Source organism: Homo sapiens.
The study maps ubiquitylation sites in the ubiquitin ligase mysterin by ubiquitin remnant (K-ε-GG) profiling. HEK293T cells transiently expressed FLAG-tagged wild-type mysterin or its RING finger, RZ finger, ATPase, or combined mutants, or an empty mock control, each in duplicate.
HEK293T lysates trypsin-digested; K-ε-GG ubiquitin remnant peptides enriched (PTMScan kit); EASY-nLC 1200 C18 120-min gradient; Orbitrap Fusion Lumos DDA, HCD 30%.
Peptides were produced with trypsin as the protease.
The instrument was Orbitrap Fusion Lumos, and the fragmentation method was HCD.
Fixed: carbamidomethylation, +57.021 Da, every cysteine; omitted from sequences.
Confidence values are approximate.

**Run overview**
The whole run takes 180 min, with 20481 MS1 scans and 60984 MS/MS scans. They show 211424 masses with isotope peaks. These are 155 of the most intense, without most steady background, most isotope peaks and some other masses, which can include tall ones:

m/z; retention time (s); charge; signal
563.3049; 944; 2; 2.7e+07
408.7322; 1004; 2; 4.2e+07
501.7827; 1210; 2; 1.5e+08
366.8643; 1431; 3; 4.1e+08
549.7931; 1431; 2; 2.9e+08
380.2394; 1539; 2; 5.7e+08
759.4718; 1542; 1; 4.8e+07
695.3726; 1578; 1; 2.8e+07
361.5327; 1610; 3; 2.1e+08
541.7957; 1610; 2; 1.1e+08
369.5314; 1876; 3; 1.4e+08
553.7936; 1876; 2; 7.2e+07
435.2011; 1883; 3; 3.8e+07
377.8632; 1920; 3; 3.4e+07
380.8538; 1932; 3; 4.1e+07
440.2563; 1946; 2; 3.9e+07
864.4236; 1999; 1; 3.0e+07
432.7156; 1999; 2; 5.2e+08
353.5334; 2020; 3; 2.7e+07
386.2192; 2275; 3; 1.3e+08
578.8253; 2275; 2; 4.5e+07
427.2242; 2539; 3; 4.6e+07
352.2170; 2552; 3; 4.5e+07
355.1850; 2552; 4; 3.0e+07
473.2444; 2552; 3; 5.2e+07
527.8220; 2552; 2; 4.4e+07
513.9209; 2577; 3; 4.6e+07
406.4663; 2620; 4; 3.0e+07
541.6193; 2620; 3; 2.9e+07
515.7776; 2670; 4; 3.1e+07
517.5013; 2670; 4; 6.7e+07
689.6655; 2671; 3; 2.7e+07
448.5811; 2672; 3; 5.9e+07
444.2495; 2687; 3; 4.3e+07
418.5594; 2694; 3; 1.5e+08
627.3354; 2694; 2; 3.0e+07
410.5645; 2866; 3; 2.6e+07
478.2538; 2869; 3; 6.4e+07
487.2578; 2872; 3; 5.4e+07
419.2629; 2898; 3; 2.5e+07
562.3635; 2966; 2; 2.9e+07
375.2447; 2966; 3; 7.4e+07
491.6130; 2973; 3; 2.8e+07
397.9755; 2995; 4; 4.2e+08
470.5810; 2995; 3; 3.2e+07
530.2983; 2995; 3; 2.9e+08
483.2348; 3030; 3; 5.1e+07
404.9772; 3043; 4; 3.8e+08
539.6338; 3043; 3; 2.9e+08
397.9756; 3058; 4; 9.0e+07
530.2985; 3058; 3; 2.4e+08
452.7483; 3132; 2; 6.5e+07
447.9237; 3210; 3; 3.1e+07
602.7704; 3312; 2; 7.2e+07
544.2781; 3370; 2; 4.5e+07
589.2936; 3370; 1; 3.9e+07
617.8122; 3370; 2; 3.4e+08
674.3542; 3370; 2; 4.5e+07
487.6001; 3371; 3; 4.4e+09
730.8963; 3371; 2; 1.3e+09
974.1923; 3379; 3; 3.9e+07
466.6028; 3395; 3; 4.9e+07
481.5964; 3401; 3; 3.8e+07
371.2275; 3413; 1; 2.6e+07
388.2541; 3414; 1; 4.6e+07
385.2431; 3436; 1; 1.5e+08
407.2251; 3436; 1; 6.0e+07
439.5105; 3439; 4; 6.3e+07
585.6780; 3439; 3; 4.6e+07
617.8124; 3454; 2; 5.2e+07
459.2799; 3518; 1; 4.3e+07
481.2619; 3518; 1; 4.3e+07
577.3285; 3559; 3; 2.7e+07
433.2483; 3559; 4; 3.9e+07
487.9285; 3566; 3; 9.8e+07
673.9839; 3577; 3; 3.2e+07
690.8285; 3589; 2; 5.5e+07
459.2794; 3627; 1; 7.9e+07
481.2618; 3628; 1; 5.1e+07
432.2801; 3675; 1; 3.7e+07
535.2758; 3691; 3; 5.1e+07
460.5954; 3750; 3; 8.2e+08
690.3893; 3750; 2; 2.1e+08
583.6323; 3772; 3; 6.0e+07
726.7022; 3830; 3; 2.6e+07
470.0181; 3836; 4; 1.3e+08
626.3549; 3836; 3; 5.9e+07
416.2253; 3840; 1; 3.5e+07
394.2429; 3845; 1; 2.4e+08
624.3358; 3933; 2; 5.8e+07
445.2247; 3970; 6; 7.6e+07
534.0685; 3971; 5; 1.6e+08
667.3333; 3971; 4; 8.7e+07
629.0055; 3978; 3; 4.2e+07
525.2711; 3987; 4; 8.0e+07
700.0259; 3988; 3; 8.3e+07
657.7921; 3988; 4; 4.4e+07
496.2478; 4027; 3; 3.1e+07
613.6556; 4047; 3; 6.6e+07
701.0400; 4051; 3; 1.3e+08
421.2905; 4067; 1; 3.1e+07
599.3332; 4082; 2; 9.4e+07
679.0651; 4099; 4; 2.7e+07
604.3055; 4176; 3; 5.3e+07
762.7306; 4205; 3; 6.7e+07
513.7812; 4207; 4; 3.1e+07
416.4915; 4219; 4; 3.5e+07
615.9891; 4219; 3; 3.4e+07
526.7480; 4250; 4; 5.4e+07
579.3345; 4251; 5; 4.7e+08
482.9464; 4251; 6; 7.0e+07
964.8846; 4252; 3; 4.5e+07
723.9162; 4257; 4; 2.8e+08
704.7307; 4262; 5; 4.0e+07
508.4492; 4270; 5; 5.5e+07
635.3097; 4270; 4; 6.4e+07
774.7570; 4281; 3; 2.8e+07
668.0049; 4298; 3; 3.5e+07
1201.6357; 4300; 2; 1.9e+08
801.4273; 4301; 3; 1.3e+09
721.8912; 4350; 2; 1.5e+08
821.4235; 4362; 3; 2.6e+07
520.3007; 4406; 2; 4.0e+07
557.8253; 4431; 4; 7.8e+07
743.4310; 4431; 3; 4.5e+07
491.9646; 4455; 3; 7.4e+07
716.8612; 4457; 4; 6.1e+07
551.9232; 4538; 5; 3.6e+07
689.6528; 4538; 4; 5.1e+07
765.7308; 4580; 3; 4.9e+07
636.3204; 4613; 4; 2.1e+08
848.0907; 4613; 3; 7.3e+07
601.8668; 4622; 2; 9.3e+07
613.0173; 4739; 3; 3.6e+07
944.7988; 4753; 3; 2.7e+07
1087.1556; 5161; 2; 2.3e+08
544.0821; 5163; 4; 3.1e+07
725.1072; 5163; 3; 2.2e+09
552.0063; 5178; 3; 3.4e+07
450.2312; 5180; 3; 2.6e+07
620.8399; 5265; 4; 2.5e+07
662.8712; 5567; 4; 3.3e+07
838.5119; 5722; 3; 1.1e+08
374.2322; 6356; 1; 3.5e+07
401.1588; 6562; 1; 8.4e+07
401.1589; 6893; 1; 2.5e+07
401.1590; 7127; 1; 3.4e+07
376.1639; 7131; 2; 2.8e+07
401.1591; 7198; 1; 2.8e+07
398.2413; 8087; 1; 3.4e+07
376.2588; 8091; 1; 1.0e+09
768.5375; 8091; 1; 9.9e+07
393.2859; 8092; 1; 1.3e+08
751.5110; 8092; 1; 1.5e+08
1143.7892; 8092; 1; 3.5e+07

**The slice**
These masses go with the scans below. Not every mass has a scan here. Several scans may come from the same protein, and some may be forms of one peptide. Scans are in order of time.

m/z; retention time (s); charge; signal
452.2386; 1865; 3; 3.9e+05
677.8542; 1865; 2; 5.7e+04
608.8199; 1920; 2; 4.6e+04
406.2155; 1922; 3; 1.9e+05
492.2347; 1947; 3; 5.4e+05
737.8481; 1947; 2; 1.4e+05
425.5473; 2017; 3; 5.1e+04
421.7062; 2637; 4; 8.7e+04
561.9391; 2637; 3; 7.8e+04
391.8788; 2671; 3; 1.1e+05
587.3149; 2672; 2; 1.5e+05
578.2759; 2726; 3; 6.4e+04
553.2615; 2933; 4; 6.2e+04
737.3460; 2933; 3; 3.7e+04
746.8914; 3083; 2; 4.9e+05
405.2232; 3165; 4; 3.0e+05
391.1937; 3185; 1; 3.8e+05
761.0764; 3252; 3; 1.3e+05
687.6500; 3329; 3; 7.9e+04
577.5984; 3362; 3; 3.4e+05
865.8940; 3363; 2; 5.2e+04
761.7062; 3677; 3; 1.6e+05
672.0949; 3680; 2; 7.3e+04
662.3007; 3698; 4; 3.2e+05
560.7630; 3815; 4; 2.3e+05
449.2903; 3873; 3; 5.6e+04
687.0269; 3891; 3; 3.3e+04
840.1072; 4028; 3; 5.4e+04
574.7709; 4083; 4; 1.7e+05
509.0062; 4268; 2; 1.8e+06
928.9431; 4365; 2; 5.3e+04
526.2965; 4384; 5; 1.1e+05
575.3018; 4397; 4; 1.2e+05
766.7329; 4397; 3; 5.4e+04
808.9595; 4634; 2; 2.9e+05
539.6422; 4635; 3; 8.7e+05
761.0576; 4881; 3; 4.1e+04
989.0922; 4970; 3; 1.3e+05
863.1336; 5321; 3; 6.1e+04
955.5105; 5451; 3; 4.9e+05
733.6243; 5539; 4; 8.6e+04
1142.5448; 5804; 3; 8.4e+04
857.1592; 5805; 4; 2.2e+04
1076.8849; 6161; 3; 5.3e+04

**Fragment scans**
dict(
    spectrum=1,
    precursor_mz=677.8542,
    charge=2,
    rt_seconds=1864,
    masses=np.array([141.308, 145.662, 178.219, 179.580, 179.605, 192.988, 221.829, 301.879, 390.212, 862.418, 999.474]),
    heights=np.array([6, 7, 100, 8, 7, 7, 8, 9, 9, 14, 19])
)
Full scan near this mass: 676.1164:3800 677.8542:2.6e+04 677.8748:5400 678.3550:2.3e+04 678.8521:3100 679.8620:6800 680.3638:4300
Candidate: IK[+114.0429]HACQLSQR
Certainty: 90%
Source protein: Pyridoxal-dependent decarboxylase domain-containing protein 1 (PDXDC1, Q6P996)
Interpreted peaks: y8 at 999.47, y7 at 862.42, y3 at 390.21

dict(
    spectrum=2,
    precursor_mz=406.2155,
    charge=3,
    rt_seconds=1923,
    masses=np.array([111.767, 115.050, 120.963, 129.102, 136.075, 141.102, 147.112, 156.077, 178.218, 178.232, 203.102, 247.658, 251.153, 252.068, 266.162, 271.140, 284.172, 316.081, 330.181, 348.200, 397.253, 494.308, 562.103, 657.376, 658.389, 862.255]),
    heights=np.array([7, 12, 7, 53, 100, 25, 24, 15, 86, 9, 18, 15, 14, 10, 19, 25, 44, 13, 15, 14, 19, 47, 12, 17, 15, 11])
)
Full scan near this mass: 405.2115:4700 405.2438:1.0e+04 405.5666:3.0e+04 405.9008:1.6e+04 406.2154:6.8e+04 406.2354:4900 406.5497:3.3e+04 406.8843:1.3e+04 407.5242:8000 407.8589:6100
Candidate: SK[+114.0429]TEYPLHK
Certainty: 99%
Source protein: Rabankyrin-5 (ANKFY1, Q9P2R3)
Interpreted peaks: imm. Y at 136.08, y1-H2O at 129.10, y4 at 494.31, y2 at 284.17, y1 at 147.11, y2-H2O at 266.16, y3 at 397.25, y5 at 657.38, b2 at 330.18, y4^2 at 247.66, int. PLH at 348.20

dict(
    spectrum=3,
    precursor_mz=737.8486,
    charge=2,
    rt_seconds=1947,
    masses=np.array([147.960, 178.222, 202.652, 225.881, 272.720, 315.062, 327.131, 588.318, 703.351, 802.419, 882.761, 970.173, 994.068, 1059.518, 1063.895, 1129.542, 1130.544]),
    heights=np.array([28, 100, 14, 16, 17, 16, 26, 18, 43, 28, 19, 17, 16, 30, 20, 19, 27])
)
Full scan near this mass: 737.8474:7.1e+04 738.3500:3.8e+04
Candidate: ESGAAEQVDNK[+114.0429]GR
Certainty: 90%
Source protein: Rabankyrin-5 (ANKFY1, Q9P2R3)
Interpreted peaks: y5 at 703.35, y8 at 1059.52, y6 at 802.42, y9 at 1130.54, b4-H2O at 327.13, y4 at 588.32

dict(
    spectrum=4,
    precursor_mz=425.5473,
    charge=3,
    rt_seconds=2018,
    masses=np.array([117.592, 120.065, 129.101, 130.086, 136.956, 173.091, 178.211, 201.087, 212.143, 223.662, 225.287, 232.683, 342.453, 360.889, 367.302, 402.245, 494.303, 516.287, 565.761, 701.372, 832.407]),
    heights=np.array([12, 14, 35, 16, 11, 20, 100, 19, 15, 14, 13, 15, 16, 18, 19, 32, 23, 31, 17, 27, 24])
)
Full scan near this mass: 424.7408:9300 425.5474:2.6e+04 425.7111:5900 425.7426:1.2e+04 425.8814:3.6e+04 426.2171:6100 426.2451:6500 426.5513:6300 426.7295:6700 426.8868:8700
Candidate: AEK[+114.0429]MGQNLNR
Certainty: 99%
Source protein: Scaffold protein ILK (ILK, Q13418)
Interpreted peaks: y3 at 402.25, y4 at 516.29, y6 at 701.37, y7 at 832.41, a2 at 173.09, b2 at 201.09

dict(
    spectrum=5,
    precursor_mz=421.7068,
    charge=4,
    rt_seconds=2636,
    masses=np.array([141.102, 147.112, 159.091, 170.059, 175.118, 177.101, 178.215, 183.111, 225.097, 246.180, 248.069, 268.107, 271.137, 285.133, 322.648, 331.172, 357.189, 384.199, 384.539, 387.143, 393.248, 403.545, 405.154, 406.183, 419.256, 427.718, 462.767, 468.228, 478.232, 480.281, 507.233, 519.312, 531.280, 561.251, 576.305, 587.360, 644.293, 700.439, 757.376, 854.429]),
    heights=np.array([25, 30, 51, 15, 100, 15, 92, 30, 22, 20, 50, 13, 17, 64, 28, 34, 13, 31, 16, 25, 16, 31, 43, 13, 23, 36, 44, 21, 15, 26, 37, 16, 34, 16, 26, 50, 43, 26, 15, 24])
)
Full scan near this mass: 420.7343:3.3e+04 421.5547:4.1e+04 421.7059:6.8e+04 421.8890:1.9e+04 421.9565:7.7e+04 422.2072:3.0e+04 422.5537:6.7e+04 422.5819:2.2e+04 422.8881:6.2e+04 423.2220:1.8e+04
Candidate: NK[+114.0429]WGETPLHTACR
Certainty: 99%
Source protein: Rabankyrin-5 (ANKFY1, Q9P2R3)
Interpreted peaks: y1 at 175.12, imm. W at 159.09, y5 at 644.29, y4 at 507.23, y7^2 at 427.72, y5^2 at 322.65, y7 at 854.43, y6 at 757.38, y3 at 406.18, b2 at 357.19

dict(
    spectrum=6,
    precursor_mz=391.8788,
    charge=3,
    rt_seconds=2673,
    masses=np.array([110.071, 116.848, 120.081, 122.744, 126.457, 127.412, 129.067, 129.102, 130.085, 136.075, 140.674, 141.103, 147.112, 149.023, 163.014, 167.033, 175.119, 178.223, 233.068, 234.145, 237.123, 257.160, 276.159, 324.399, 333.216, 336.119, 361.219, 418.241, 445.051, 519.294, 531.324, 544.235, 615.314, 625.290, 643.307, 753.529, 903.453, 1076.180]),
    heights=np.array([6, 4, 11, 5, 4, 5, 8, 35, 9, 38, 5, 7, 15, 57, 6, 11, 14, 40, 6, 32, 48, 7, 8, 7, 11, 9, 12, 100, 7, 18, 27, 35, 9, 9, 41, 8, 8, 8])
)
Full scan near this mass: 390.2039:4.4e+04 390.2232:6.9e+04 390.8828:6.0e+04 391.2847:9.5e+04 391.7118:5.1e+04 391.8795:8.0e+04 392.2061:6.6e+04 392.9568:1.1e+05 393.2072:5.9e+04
Candidate: K[+114.0429]GEDVLGSVR
Certainty: 99%
Source protein: Methionine--tRNA ligase, cytoplasmic (MARS1, P56192)
Interpreted peaks: y4 at 418.24, b5 at 643.31, b4 at 544.24, y5 at 531.32, y1 at 175.12, y3 at 361.22, b5-H2O at 625.29, y2-NH3 at 257.16

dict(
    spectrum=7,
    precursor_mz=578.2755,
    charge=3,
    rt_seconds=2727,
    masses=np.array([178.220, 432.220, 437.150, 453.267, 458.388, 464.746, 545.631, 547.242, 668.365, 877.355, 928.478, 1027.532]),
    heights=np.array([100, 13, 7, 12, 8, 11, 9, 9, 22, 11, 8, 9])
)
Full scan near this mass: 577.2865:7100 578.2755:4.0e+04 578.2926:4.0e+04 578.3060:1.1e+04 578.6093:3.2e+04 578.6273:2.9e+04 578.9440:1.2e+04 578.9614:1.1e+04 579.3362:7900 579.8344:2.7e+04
Candidate: N[+0.9840]GK[+114.0429]TIQVDNTDAEGR
Certainty: 55%
Source protein: Cytosol aminopeptidase (LAP3, P28838), if the peptide is right
Interpreted peaks: y4 at 432.22, y8 at 877.36, y5 at 547.24

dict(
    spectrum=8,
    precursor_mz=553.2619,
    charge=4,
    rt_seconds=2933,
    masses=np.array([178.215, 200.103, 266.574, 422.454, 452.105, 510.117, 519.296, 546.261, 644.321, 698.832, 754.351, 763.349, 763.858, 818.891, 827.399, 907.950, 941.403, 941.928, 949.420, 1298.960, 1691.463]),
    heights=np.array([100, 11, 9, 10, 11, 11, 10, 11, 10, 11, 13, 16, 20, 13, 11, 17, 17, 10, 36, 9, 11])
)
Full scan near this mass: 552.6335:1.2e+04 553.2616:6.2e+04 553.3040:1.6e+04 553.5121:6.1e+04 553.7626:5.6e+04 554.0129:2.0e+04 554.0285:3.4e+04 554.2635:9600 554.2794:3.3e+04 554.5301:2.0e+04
Candidate: AAGIDEQENWHEGK[+114.0429]ENIR
Certainty: 90%
Source protein: Cytosol aminopeptidase (LAP3, P28838)
Interpreted peaks: y14^2 at 949.42, y11^2 at 763.35, y12-NH3^2 at 818.89, y11-H2O^2 at 754.35, y10^2 at 698.83, y12^2 at 827.40, b3 at 200.10

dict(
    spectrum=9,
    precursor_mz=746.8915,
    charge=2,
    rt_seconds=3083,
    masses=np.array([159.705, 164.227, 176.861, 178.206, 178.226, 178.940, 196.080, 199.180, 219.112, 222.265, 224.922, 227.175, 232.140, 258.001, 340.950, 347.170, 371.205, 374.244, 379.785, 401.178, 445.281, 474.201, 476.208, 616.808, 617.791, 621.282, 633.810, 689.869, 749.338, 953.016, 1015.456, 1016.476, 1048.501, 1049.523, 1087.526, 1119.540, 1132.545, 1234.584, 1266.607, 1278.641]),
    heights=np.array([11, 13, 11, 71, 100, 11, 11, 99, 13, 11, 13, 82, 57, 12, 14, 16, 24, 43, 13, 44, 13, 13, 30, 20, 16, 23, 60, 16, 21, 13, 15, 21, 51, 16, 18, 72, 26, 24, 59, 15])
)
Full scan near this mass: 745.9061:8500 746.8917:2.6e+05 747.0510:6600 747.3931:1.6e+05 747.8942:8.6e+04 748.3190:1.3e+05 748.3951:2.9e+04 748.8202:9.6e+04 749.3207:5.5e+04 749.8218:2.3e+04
Candidate: unassigned

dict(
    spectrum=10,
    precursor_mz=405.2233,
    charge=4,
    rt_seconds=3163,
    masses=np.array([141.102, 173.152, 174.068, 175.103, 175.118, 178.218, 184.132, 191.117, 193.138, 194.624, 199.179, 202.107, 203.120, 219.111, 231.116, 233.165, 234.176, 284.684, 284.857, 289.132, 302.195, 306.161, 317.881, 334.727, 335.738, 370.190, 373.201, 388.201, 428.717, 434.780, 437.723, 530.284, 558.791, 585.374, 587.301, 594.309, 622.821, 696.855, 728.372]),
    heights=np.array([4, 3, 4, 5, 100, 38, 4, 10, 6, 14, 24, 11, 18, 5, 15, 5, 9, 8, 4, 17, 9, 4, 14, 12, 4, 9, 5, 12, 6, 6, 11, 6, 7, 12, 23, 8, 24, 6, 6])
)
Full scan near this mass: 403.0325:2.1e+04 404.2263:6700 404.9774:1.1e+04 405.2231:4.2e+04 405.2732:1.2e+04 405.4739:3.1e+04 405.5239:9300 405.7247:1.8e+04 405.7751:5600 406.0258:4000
Candidate: unidentified

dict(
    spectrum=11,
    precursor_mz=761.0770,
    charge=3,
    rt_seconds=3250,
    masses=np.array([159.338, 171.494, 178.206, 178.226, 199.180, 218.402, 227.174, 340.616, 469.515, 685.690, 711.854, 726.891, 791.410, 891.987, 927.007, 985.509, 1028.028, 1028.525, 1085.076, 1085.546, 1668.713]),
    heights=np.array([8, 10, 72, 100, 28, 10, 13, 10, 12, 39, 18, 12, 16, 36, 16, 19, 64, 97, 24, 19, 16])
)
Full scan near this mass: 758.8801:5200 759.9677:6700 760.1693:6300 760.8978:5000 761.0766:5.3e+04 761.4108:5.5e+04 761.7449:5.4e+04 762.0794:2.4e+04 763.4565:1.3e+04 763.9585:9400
Candidate: LLSDATVEK[+114.0429]DESHAGKVVLR
Certainty: 50%
Alternative assignments: LLSDATVEKDESHAGK[+114.0429]VVLR, 10%
Source protein: Protein FAM50A (FAM50A, Q14320), if the peptide is right
Interpreted peaks, taking the likeliest candidate: y18^2 M+1 at 1028.53, y18^2 at 1028.03, a2 at 199.18, y16^2 at 927.01, y13^2 at 791.41, b2 at 227.17, y12^2 at 726.89

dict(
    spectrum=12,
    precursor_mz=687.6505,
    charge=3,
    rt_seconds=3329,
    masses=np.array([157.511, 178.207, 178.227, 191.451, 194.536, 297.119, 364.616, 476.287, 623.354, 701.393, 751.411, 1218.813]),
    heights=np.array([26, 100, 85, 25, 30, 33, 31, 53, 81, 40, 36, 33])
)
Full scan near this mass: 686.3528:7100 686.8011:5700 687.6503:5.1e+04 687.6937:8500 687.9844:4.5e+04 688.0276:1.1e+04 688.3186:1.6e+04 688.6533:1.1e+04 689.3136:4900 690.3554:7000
Candidate: QGQISSNYDDAMQFSK[+114.0429]K
Certainty: 55%
Source protein: Zinc finger protein 281 (ZNF281, Q9Y2X9), if the peptide is right
Interpreted peaks: y4 at 623.35, y3 at 476.29, y5 at 751.41, b3-NH3 at 297.12

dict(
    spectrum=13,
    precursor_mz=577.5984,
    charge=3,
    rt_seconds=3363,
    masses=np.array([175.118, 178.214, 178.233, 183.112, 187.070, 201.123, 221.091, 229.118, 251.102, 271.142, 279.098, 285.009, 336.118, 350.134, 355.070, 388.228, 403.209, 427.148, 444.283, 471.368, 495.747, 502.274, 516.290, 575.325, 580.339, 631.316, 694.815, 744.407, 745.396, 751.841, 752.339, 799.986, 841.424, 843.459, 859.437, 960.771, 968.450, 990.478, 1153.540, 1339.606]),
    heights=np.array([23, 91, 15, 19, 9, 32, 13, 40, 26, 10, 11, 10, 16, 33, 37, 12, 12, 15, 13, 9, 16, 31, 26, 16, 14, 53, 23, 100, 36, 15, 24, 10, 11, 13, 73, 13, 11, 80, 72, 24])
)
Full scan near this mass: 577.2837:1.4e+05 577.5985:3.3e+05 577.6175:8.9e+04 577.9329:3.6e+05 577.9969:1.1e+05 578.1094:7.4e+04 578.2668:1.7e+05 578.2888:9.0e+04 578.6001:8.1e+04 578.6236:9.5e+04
Candidate: IDYGEYMDK[+114.0429]NNVR
Certainty: 99%
Source protein: Single-stranded DNA-binding protein, mitochondrial (SSBP1, Q04837)
Interpreted peaks: y5 at 744.41, y7 at 990.48, y6 at 859.44, y8 at 1153.54, b2 at 229.12, int. YGE at 350.13, a2 at 201.12, y4 at 502.27, int. DY-CO at 251.10, y11^2 M+1 at 752.34, y10 at 1339.61, y1 at 175.12, int. DYG at 336.12, y7^2 at 495.75, y11^2 at 751.84, int. YG at 221.09, y3 at 388.23, y6-H2O at 841.42, int. DY at 279.10, int. GE at 187.07

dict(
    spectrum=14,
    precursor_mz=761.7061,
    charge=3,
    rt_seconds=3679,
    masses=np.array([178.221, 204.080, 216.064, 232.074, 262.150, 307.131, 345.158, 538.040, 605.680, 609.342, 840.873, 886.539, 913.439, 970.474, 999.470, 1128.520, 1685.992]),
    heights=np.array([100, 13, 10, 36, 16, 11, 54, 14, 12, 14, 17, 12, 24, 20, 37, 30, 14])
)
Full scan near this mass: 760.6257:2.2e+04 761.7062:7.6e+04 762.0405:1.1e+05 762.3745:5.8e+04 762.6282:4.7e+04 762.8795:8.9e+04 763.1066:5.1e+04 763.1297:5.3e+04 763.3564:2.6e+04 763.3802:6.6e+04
Candidate: CALLAAQANK[+114.0429]ESSSESFISR
Certainty: 90%
Source protein: Rabankyrin-5 (ANKFY1, Q9P2R3)
Interpreted peaks: b3 at 345.16, y9 at 999.47, b2 at 232.07, y10 at 1128.52, y2 at 262.15, a2 at 204.08

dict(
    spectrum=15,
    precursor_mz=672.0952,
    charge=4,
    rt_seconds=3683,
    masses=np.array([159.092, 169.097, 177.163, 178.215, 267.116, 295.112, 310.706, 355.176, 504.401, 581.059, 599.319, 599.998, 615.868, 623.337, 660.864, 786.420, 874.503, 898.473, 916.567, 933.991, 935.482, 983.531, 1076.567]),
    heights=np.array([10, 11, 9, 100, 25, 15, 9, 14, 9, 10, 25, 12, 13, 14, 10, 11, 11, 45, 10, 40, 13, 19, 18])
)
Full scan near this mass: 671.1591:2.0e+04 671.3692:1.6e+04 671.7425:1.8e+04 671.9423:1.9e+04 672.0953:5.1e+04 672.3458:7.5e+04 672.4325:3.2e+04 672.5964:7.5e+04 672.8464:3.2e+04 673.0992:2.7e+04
Candidate: MYAPAWVAPEALQKK[+114.0429]PEDTNRR
Certainty: 35%
Alternative assignments: MYAPAWVAPEALQK[+114.0429]KPEDTNRR, 25%
Source protein: Scaffold protein ILK (ILK, Q13418), if the peptide is right
Interpreted peaks, taking the likeliest candidate: y14^2 at 898.47, y15^2 at 933.99, a2 at 267.12, y14^3 at 599.32, y16^2 at 983.53, y17^2 at 1076.57, b2 at 295.11, int. PAW at 355.18, int. AP at 169.10, imm. W at 159.09

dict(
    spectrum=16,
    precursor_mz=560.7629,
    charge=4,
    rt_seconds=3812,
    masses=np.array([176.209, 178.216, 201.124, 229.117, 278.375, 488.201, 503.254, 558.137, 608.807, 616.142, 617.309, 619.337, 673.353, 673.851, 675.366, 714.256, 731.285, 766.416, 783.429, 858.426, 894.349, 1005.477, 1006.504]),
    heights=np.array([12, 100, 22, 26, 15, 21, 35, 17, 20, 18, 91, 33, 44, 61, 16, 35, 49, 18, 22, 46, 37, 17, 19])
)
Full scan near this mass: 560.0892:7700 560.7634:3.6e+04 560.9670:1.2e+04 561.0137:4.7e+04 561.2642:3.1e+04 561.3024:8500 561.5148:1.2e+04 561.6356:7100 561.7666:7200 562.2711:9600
Candidate: KDDEENYLDLFSHK[+114.0429]NMK
Certainty: 75%
Alternative assignments: KDDEENYLDLFSHKNMK[+114.0429], 15%
Source protein: KH domain-containing, RNA-binding, signal transduction-associated protein 1 (KHDRBS1, Q07666)
Interpreted peaks, taking the likeliest candidate: y9^2 at 617.31, y10^2 at 673.85, b6 at 731.29, y6 at 858.43, b7 at 894.35, y7^2 at 503.25, b6-NH3 at 714.26, int. LD at 229.12, int. LD-CO at 201.12, b4 at 488.20

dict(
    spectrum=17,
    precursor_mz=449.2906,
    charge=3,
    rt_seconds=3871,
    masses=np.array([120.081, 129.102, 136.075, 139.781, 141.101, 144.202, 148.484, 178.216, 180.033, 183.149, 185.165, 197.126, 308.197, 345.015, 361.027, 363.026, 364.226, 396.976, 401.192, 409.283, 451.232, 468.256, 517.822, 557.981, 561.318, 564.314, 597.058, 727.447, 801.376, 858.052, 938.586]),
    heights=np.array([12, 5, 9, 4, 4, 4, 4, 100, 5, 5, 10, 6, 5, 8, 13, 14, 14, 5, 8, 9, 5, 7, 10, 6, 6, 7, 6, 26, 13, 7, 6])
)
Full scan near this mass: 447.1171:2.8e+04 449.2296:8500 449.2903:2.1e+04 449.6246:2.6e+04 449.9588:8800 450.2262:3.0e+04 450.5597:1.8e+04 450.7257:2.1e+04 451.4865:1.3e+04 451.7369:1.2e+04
Candidate: IVVPPLPGK[+114.0429]ALK
Certainty: 65%
Alternative assignments: IVVPPLPGKALK[+114.0429], 25%
Source protein: Sorting nexin-12 (SNX12, Q9UMY4)
Interpreted peaks, taking the likeliest candidate: y6 at 727.45, y6^2 at 364.23, y9^2 at 517.82, a2 at 185.17, b4 at 409.28, int. PGK[+114.0429]A at 468.26, int. PPL at 308.20, y1-H2O at 129.10

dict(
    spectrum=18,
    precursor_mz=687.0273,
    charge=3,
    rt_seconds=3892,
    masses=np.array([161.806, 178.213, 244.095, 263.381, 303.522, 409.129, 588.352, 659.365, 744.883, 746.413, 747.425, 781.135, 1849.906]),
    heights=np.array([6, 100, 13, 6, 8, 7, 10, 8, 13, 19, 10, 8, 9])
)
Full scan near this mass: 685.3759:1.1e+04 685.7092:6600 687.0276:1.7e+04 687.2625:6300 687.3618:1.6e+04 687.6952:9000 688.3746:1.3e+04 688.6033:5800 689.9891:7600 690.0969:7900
Candidate: GGELTLLGTQDDISAAK[+114.0429]QK
Certainty: 55%
Alternative assignments: GGELTLLGTQDDISAAKQK[+114.0429], 5%
Source protein: E3 ubiquitin-protein ligase DTX3L (DTX3L, Q8TDB6), if the peptide is right
Interpreted peaks, taking the likeliest candidate: y6 at 746.41, b3 at 244.10, y13^2 at 744.88, y4 at 588.35

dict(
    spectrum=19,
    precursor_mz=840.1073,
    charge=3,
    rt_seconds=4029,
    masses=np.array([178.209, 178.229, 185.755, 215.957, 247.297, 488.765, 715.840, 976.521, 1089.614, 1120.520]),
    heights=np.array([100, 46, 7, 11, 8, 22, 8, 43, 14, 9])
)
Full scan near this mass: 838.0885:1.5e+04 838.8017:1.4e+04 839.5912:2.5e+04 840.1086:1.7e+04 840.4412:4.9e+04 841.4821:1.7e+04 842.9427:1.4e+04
Candidate: GIPHSASPVSPDGVQIPLK[+114.0429]EYGR
Certainty: 60%
Source protein: Inactive rhomboid protein 2 (RHBDF2, Q6PJF5), if the peptide is right
Interpreted peaks: y7 at 976.52, y7^2 at 488.77, y8 at 1089.61

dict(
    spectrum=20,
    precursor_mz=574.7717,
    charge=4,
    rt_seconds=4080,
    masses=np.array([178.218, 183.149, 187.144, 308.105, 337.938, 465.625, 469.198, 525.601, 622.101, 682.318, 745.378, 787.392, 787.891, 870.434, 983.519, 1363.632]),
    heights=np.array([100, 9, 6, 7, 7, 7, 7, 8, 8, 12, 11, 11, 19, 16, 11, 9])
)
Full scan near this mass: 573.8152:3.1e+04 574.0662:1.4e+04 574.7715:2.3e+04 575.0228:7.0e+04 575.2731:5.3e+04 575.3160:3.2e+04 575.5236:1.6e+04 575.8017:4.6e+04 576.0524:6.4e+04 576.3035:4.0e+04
Candidate: FCNPGFPIGCYITDK[+114.0429]GHAK
Certainty: 90%
Source protein: Transmembrane 9 superfamily member 2 (TM9SF2, Q99805)
Interpreted peaks: y13^2 M+1 at 787.89, y7 at 870.43, y11^2 at 682.32, y13^2 at 787.39, y8 at 983.52, y11 at 1363.63, b2 at 308.11

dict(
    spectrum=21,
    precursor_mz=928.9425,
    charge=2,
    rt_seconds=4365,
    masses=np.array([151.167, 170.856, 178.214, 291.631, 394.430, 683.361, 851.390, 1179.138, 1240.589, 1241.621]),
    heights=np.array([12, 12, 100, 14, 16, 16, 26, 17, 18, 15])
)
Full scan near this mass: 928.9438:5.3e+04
Candidate: ISMADVK[+114.0429]FSFQCPGR
Certainty: 60%
Source protein: Scaffold protein ILK (ILK, Q13418), if the peptide is right
Interpreted peaks: y7 at 851.39, b10 at 1240.59

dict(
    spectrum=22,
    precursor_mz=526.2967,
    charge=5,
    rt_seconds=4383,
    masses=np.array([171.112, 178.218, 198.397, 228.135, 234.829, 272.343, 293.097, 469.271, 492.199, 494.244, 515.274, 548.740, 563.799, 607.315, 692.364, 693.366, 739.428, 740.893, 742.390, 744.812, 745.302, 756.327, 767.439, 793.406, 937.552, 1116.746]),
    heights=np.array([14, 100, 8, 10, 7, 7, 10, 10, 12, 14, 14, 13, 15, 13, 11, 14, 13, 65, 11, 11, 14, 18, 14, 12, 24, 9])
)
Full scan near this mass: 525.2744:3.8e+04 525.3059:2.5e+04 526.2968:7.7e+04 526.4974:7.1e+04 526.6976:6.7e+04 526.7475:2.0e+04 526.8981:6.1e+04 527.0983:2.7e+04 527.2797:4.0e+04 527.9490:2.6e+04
Candidate: VALEGLRPTIPPGISPHVCK[+114.0429]LMK
Certainty: 75%
Alternative assignments: VALEGLRPTIPPGISPHVCKLMK[+114.0429], 15%
Source protein: Scaffold protein ILK (ILK, Q13418)
Interpreted peaks, taking the likeliest candidate: y12^2 at 740.89, b9 at 937.55, y8^2 at 563.80, b2 at 171.11, y7^2 at 515.27, y9^2 at 607.32, y5 at 793.41, y11^2 at 692.36, b9^2 at 469.27

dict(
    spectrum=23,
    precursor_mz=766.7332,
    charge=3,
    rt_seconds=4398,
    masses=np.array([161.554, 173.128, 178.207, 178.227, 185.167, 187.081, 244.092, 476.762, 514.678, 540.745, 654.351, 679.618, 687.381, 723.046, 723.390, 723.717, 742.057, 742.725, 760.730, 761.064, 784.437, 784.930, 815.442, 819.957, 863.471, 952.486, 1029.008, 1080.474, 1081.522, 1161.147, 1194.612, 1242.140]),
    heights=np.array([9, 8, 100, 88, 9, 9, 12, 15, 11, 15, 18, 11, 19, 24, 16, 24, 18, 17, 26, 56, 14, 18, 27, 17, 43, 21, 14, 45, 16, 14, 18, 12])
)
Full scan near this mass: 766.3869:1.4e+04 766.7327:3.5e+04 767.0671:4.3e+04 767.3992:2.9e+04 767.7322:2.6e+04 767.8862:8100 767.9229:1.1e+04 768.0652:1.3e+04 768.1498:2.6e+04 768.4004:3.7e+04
Candidate: QDSK[+114.0429]SALFLLEHQADINVR
Certainty: 99%
Source protein: Rabankyrin-5 (ANKFY1, Q9P2R3)
Interpreted peaks: p-NH3^3 at 761.06, y15^2 at 863.47, y7 at 815.44, p-H2O^3 at 760.73, y8 at 952.49, y6 at 687.38, y10 at 1194.61, y11^2 at 654.35, y14^2 at 819.96, y9 at 1081.52, y13^2 at 784.44, b2 at 244.09

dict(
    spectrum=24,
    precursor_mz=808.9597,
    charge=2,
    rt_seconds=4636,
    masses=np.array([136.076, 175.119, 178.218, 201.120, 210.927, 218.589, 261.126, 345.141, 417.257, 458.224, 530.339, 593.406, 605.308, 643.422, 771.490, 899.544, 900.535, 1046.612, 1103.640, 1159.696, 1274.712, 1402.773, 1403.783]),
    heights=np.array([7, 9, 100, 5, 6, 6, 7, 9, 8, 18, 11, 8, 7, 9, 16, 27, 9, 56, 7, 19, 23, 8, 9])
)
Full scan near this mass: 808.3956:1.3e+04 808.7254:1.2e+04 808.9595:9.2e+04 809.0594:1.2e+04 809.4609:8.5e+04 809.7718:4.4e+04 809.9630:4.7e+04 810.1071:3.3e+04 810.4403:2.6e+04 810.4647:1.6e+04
Candidate: ITQDIFQQLLK[+114.0429]R
Certainty: 99%
Source protein: Methionine--tRNA ligase, cytoplasmic (MARS1, P56192)
Interpreted peaks: y7 at 1046.61, y6 at 899.54, y9 at 1274.71, y8 at 1159.70, b4 at 458.22, y5 at 771.49, y3 at 530.34, y10 M+1 at 1403.78, y4 at 643.42, y1 at 175.12, int. TQD at 345.14, y2 at 417.26, y10 at 1402.77

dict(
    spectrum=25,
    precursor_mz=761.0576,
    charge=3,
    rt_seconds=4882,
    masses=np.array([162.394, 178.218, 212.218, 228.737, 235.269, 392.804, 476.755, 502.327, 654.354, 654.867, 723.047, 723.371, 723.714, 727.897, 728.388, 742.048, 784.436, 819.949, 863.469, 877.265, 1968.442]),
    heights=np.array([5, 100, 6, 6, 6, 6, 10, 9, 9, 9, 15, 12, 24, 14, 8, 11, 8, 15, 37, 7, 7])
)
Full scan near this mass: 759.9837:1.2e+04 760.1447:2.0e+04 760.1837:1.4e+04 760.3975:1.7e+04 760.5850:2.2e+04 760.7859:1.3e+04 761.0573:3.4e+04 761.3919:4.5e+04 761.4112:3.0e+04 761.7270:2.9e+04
Compared with scan 23, this peptide measures about 17.03 Da lighter. The peaks in common include scan 23's y11^2, y13^2, y14^2 and y15^2.
Candidate: [-17.0265]-QDSK[+114.0429]SALFLLEHQADINVR
Certainty: 90%
Source protein: Rabankyrin-5 (ANKFY1, Q9P2R3)
Interpreted peaks: y15^2 at 863.47, y14^2 at 819.95, y12^2 at 727.90, y8^2 at 476.76, y11^2 at 654.35, y13^2 at 784.44

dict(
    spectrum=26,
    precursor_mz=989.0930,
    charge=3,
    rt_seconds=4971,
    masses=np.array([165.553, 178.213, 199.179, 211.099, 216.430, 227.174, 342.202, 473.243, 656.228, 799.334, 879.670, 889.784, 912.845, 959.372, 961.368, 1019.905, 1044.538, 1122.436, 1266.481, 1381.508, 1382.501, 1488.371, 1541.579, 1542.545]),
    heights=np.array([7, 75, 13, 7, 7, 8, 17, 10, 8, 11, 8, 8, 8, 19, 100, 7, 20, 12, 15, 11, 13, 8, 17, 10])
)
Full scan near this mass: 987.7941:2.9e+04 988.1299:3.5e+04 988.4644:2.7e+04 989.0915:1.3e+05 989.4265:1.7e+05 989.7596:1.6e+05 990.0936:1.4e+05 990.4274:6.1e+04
Candidate: LLDMLSK[+114.0429]EPPWCDGSYCYECTAR
Certainty: 90%
Source protein: Rabankyrin-5 (ANKFY1, Q9P2R3)
Interpreted peaks: y15^2 at 961.37, b8 at 1044.54, y7 at 959.37, b3 at 342.20, y10 at 1266.48, a2 at 199.18, y11 M+1 at 1382.50, y8 at 1122.44, y6 at 799.33, y11 at 1381.51, b4 at 473.24, y14^2 at 912.85, b2 at 227.17

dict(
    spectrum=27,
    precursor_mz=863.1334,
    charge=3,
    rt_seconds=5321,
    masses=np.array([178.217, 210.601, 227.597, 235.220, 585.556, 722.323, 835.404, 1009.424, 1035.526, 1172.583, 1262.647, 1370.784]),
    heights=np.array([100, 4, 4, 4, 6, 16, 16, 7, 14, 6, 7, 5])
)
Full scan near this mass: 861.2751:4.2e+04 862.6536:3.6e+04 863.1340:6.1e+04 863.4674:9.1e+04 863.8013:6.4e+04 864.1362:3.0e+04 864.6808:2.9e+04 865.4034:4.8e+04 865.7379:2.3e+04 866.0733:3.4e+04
Candidate: ITK[+114.0429]LQNLDALTNLTVLSMQSNR
Certainty: 60%
Source protein: Protein phosphatase 1 regulatory subunit 7 (PPP1R7, Q15435), if the peptide is right
Interpreted peaks: y7 at 835.40, y6 at 722.32, y9 at 1035.53, y11 at 1262.65

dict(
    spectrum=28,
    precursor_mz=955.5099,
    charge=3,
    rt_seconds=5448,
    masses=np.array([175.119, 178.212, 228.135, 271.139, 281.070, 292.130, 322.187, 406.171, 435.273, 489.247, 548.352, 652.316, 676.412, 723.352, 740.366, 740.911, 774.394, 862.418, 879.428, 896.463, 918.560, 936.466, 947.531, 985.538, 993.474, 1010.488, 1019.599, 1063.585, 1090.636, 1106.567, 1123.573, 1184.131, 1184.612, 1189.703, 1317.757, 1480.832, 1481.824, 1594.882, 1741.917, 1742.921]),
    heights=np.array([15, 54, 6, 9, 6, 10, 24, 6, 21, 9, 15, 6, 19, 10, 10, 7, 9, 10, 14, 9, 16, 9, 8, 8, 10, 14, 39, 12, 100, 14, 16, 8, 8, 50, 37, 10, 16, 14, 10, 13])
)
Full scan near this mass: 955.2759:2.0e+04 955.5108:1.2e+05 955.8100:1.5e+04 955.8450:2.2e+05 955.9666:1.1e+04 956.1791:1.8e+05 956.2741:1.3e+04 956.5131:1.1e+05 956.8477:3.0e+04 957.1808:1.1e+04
Candidate: LGVNNNQGVNIFNYQVATK[+114.0429]QLLFR
Certainty: 99%
Source protein: Rabankyrin-5 (ANKFY1, Q9P2R3)
Interpreted peaks: y8 at 1090.64, y9 at 1189.70, y7 at 1019.60, y10 at 1317.76, y2 at 322.19, y3 at 435.27, y5 at 676.41, b11 at 1123.57, y6 at 918.56, y11 M+1 at 1481.82, y1 at 175.12, y4 at 548.35, y12 at 1594.88, b11-NH3 at 1106.57, b10 at 1010.49, b9-NH3 at 879.43, y13 M+1 at 1742.92, b10-NH3 at 993.47, y11 at 1480.83, y13 at 1741.92, int. YQ at 292.13, b7 at 740.37, b7-NH3 at 723.35, int. GVN at 271.14, int. NIFN at 489.25, b9 at 896.46, y19^2 at 1184.13, y11^2 at 740.91, int. NYQ at 406.17, int. NI at 228.14

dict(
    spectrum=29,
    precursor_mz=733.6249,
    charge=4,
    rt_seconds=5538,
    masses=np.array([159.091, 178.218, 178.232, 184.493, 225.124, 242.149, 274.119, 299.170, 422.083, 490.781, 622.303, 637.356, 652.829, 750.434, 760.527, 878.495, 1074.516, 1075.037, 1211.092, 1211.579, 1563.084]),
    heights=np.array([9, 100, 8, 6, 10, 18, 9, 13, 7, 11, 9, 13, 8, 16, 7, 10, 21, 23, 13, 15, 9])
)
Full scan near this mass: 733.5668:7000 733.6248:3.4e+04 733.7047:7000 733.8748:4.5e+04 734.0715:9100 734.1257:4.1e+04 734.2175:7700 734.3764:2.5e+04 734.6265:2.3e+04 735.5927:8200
Candidate: no peptide assigned

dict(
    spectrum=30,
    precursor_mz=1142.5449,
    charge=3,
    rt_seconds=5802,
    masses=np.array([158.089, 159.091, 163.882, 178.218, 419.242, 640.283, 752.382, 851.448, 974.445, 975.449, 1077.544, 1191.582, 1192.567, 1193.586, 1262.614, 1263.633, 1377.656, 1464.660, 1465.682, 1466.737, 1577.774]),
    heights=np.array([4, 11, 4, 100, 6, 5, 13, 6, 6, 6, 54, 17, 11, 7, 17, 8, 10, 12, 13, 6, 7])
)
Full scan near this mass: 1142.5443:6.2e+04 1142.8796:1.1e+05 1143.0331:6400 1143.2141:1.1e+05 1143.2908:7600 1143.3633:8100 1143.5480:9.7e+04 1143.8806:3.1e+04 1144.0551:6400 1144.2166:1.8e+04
Candidate: SDSWSLANLSSTK[+114.0429]ELDLSDANPEVTMTMLR
Certainty: 90%
Source protein: Rabankyrin-5 (ANKFY1, Q9P2R3)
Interpreted peaks: y9 at 1077.54, y10 at 1191.58, y11 at 1262.61, y6 at 752.38, y13 at 1464.66, imm. W at 159.09, y12 at 1377.66, y14 at 1577.77, b9 M+1 at 975.45, y7 at 851.45, y26-H2O^2 at 1466.74, b9 at 974.45, y3 at 419.24

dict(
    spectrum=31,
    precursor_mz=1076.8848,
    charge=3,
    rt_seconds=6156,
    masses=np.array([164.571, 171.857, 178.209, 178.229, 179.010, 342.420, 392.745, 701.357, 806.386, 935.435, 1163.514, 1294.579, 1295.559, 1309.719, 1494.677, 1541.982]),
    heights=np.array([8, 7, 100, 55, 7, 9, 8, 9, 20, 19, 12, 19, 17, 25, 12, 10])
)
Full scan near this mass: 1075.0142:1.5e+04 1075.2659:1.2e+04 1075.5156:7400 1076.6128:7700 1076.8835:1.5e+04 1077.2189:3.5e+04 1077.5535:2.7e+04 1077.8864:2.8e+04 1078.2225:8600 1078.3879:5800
Candidate: WLGEQLK[+114.0429]QLVPASGLTVMDLEAEGTCLR
Certainty: 60%
Source protein: Pyridoxal-dependent decarboxylase domain-containing protein 1 (PDXDC1, Q6P996) (or a close relative), if the peptide is right
Interpreted peaks: b10 at 1309.72, y7 at 806.39, y11 at 1294.58, y8 at 935.44, y10 at 1163.51, y13 at 1494.68

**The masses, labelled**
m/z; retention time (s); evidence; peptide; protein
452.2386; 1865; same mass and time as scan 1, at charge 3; IK[+114.0429]HACQLSQR; PDXDC1
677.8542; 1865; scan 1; IK[+114.0429]HACQLSQR; PDXDC1
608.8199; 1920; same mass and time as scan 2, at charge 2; SK[+114.0429]TEYPLHK; ANKFY1
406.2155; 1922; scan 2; SK[+114.0429]TEYPLHK; ANKFY1
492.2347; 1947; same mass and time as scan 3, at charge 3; ESGAAEQVDNK[+114.0429]GR; ANKFY1
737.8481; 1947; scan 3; ESGAAEQVDNK[+114.0429]GR; ANKFY1
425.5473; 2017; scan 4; AEK[+114.0429]MGQNLNR; ILK
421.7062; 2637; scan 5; NK[+114.0429]WGETPLHTACR; ANKFY1
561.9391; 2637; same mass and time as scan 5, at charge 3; NK[+114.0429]WGETPLHTACR; ANKFY1
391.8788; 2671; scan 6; K[+114.0429]GEDVLGSVR; MARS1
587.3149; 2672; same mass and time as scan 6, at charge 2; K[+114.0429]GEDVLGSVR; MARS1
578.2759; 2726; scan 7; N[+0.9840]GK[+114.0429]TIQVDNTDAEGR (uncertain); LAP3, if the peptide is right
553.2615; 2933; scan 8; AAGIDEQENWHEGK[+114.0429]ENIR; LAP3
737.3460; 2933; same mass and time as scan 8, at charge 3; AAGIDEQENWHEGK[+114.0429]ENIR; LAP3
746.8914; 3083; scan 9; unassigned; -
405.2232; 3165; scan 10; unassigned; -
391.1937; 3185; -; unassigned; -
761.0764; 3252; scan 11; LLSDATVEK[+114.0429]DESHAGKVVLR (only a guess); FAM50A, if the peptide is right
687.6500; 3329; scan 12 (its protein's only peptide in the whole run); QGQISSNYDDAMQFSK[+114.0429]K (uncertain); ZNF281, if the peptide is right (rests on one peptide)
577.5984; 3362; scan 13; IDYGEYMDK[+114.0429]NNVR; SSBP1
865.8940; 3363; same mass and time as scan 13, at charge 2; IDYGEYMDK[+114.0429]NNVR; SSBP1
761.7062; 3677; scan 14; CALLAAQANK[+114.0429]ESSSESFISR; ANKFY1
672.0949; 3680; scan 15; MYAPAWVAPEALQKK[+114.0429]PEDTNRR (only a guess); ILK, if the peptide is right
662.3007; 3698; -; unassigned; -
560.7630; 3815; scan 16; KDDEENYLDLFSHK[+114.0429]NMK (site uncertain); KHDRBS1
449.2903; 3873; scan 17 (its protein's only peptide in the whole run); IVVPPLPGK[+114.0429]ALK (site uncertain); SNX12 (rests on one peptide)
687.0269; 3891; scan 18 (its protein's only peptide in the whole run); GGELTLLGTQDDISAAK[+114.0429]QK (uncertain); DTX3L, if the peptide is right (rests on one peptide)
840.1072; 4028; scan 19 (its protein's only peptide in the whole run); GIPHSASPVSPDGVQIPLK[+114.0429]EYGR (uncertain); RHBDF2, if the peptide is right (rests on one peptide)
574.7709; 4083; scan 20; FCNPGFPIGCYITDK[+114.0429]GHAK; TM9SF2
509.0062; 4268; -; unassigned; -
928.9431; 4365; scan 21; ISMADVK[+114.0429]FSFQCPGR (uncertain); ILK, if the peptide is right
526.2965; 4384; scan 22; VALEGLRPTIPPGISPHVCK[+114.0429]LMK (site uncertain); ILK
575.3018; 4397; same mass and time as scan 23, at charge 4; QDSK[+114.0429]SALFLLEHQADINVR; ANKFY1
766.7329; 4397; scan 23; QDSK[+114.0429]SALFLLEHQADINVR; ANKFY1
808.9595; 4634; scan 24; ITQDIFQQLLK[+114.0429]R; MARS1
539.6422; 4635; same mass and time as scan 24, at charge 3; ITQDIFQQLLK[+114.0429]R; MARS1
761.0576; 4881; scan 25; [-17.0265]-QDSK[+114.0429]SALFLLEHQADINVR; ANKFY1
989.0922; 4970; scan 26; LLDMLSK[+114.0429]EPPWCDGSYCYECTAR; ANKFY1
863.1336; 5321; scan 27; ITK[+114.0429]LQNLDALTNLTVLSMQSNR (uncertain); PPP1R7, if the peptide is right
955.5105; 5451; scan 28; LGVNNNQGVNIFNYQVATK[+114.0429]QLLFR; ANKFY1
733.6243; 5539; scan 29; unassigned; -
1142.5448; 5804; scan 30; SDSWSLANLSSTK[+114.0429]ELDLSDANPEVTMTMLR; ANKFY1
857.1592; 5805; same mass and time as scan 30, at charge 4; SDSWSLANLSSTK[+114.0429]ELDLSDANPEVTMTMLR; ANKFY1
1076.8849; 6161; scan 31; WLGEQLK[+114.0429]QLVPASGLTVMDLEAEGTCLR (uncertain); PDXDC1 (or a close relative), if the peptide is right

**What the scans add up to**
- Scans 2, 3, 5, 14, 23, 25, 26, 28 and 30: 8 peptides of Rabankyrin-5 (ANKFY1, Q9P2R3). These scans cover residues 34-53, 90-119, 216-224, 488-500, 633-651, 860-872 and 1070-1116 of its 1169 residues.
- Scans 4 and 22: 2 peptides of Scaffold protein ILK (ILK, Q13418). These scans cover residues 152-161 and 404-426 of its 452 residues. Scans 15 and 21 may belong here too.
- Scans 6 and 24: 2 peptides of Methionine--tRNA ligase, cytoplasmic (MARS1, P56192). These scans cover residues 109-118 and 365-376 of its 900 residues.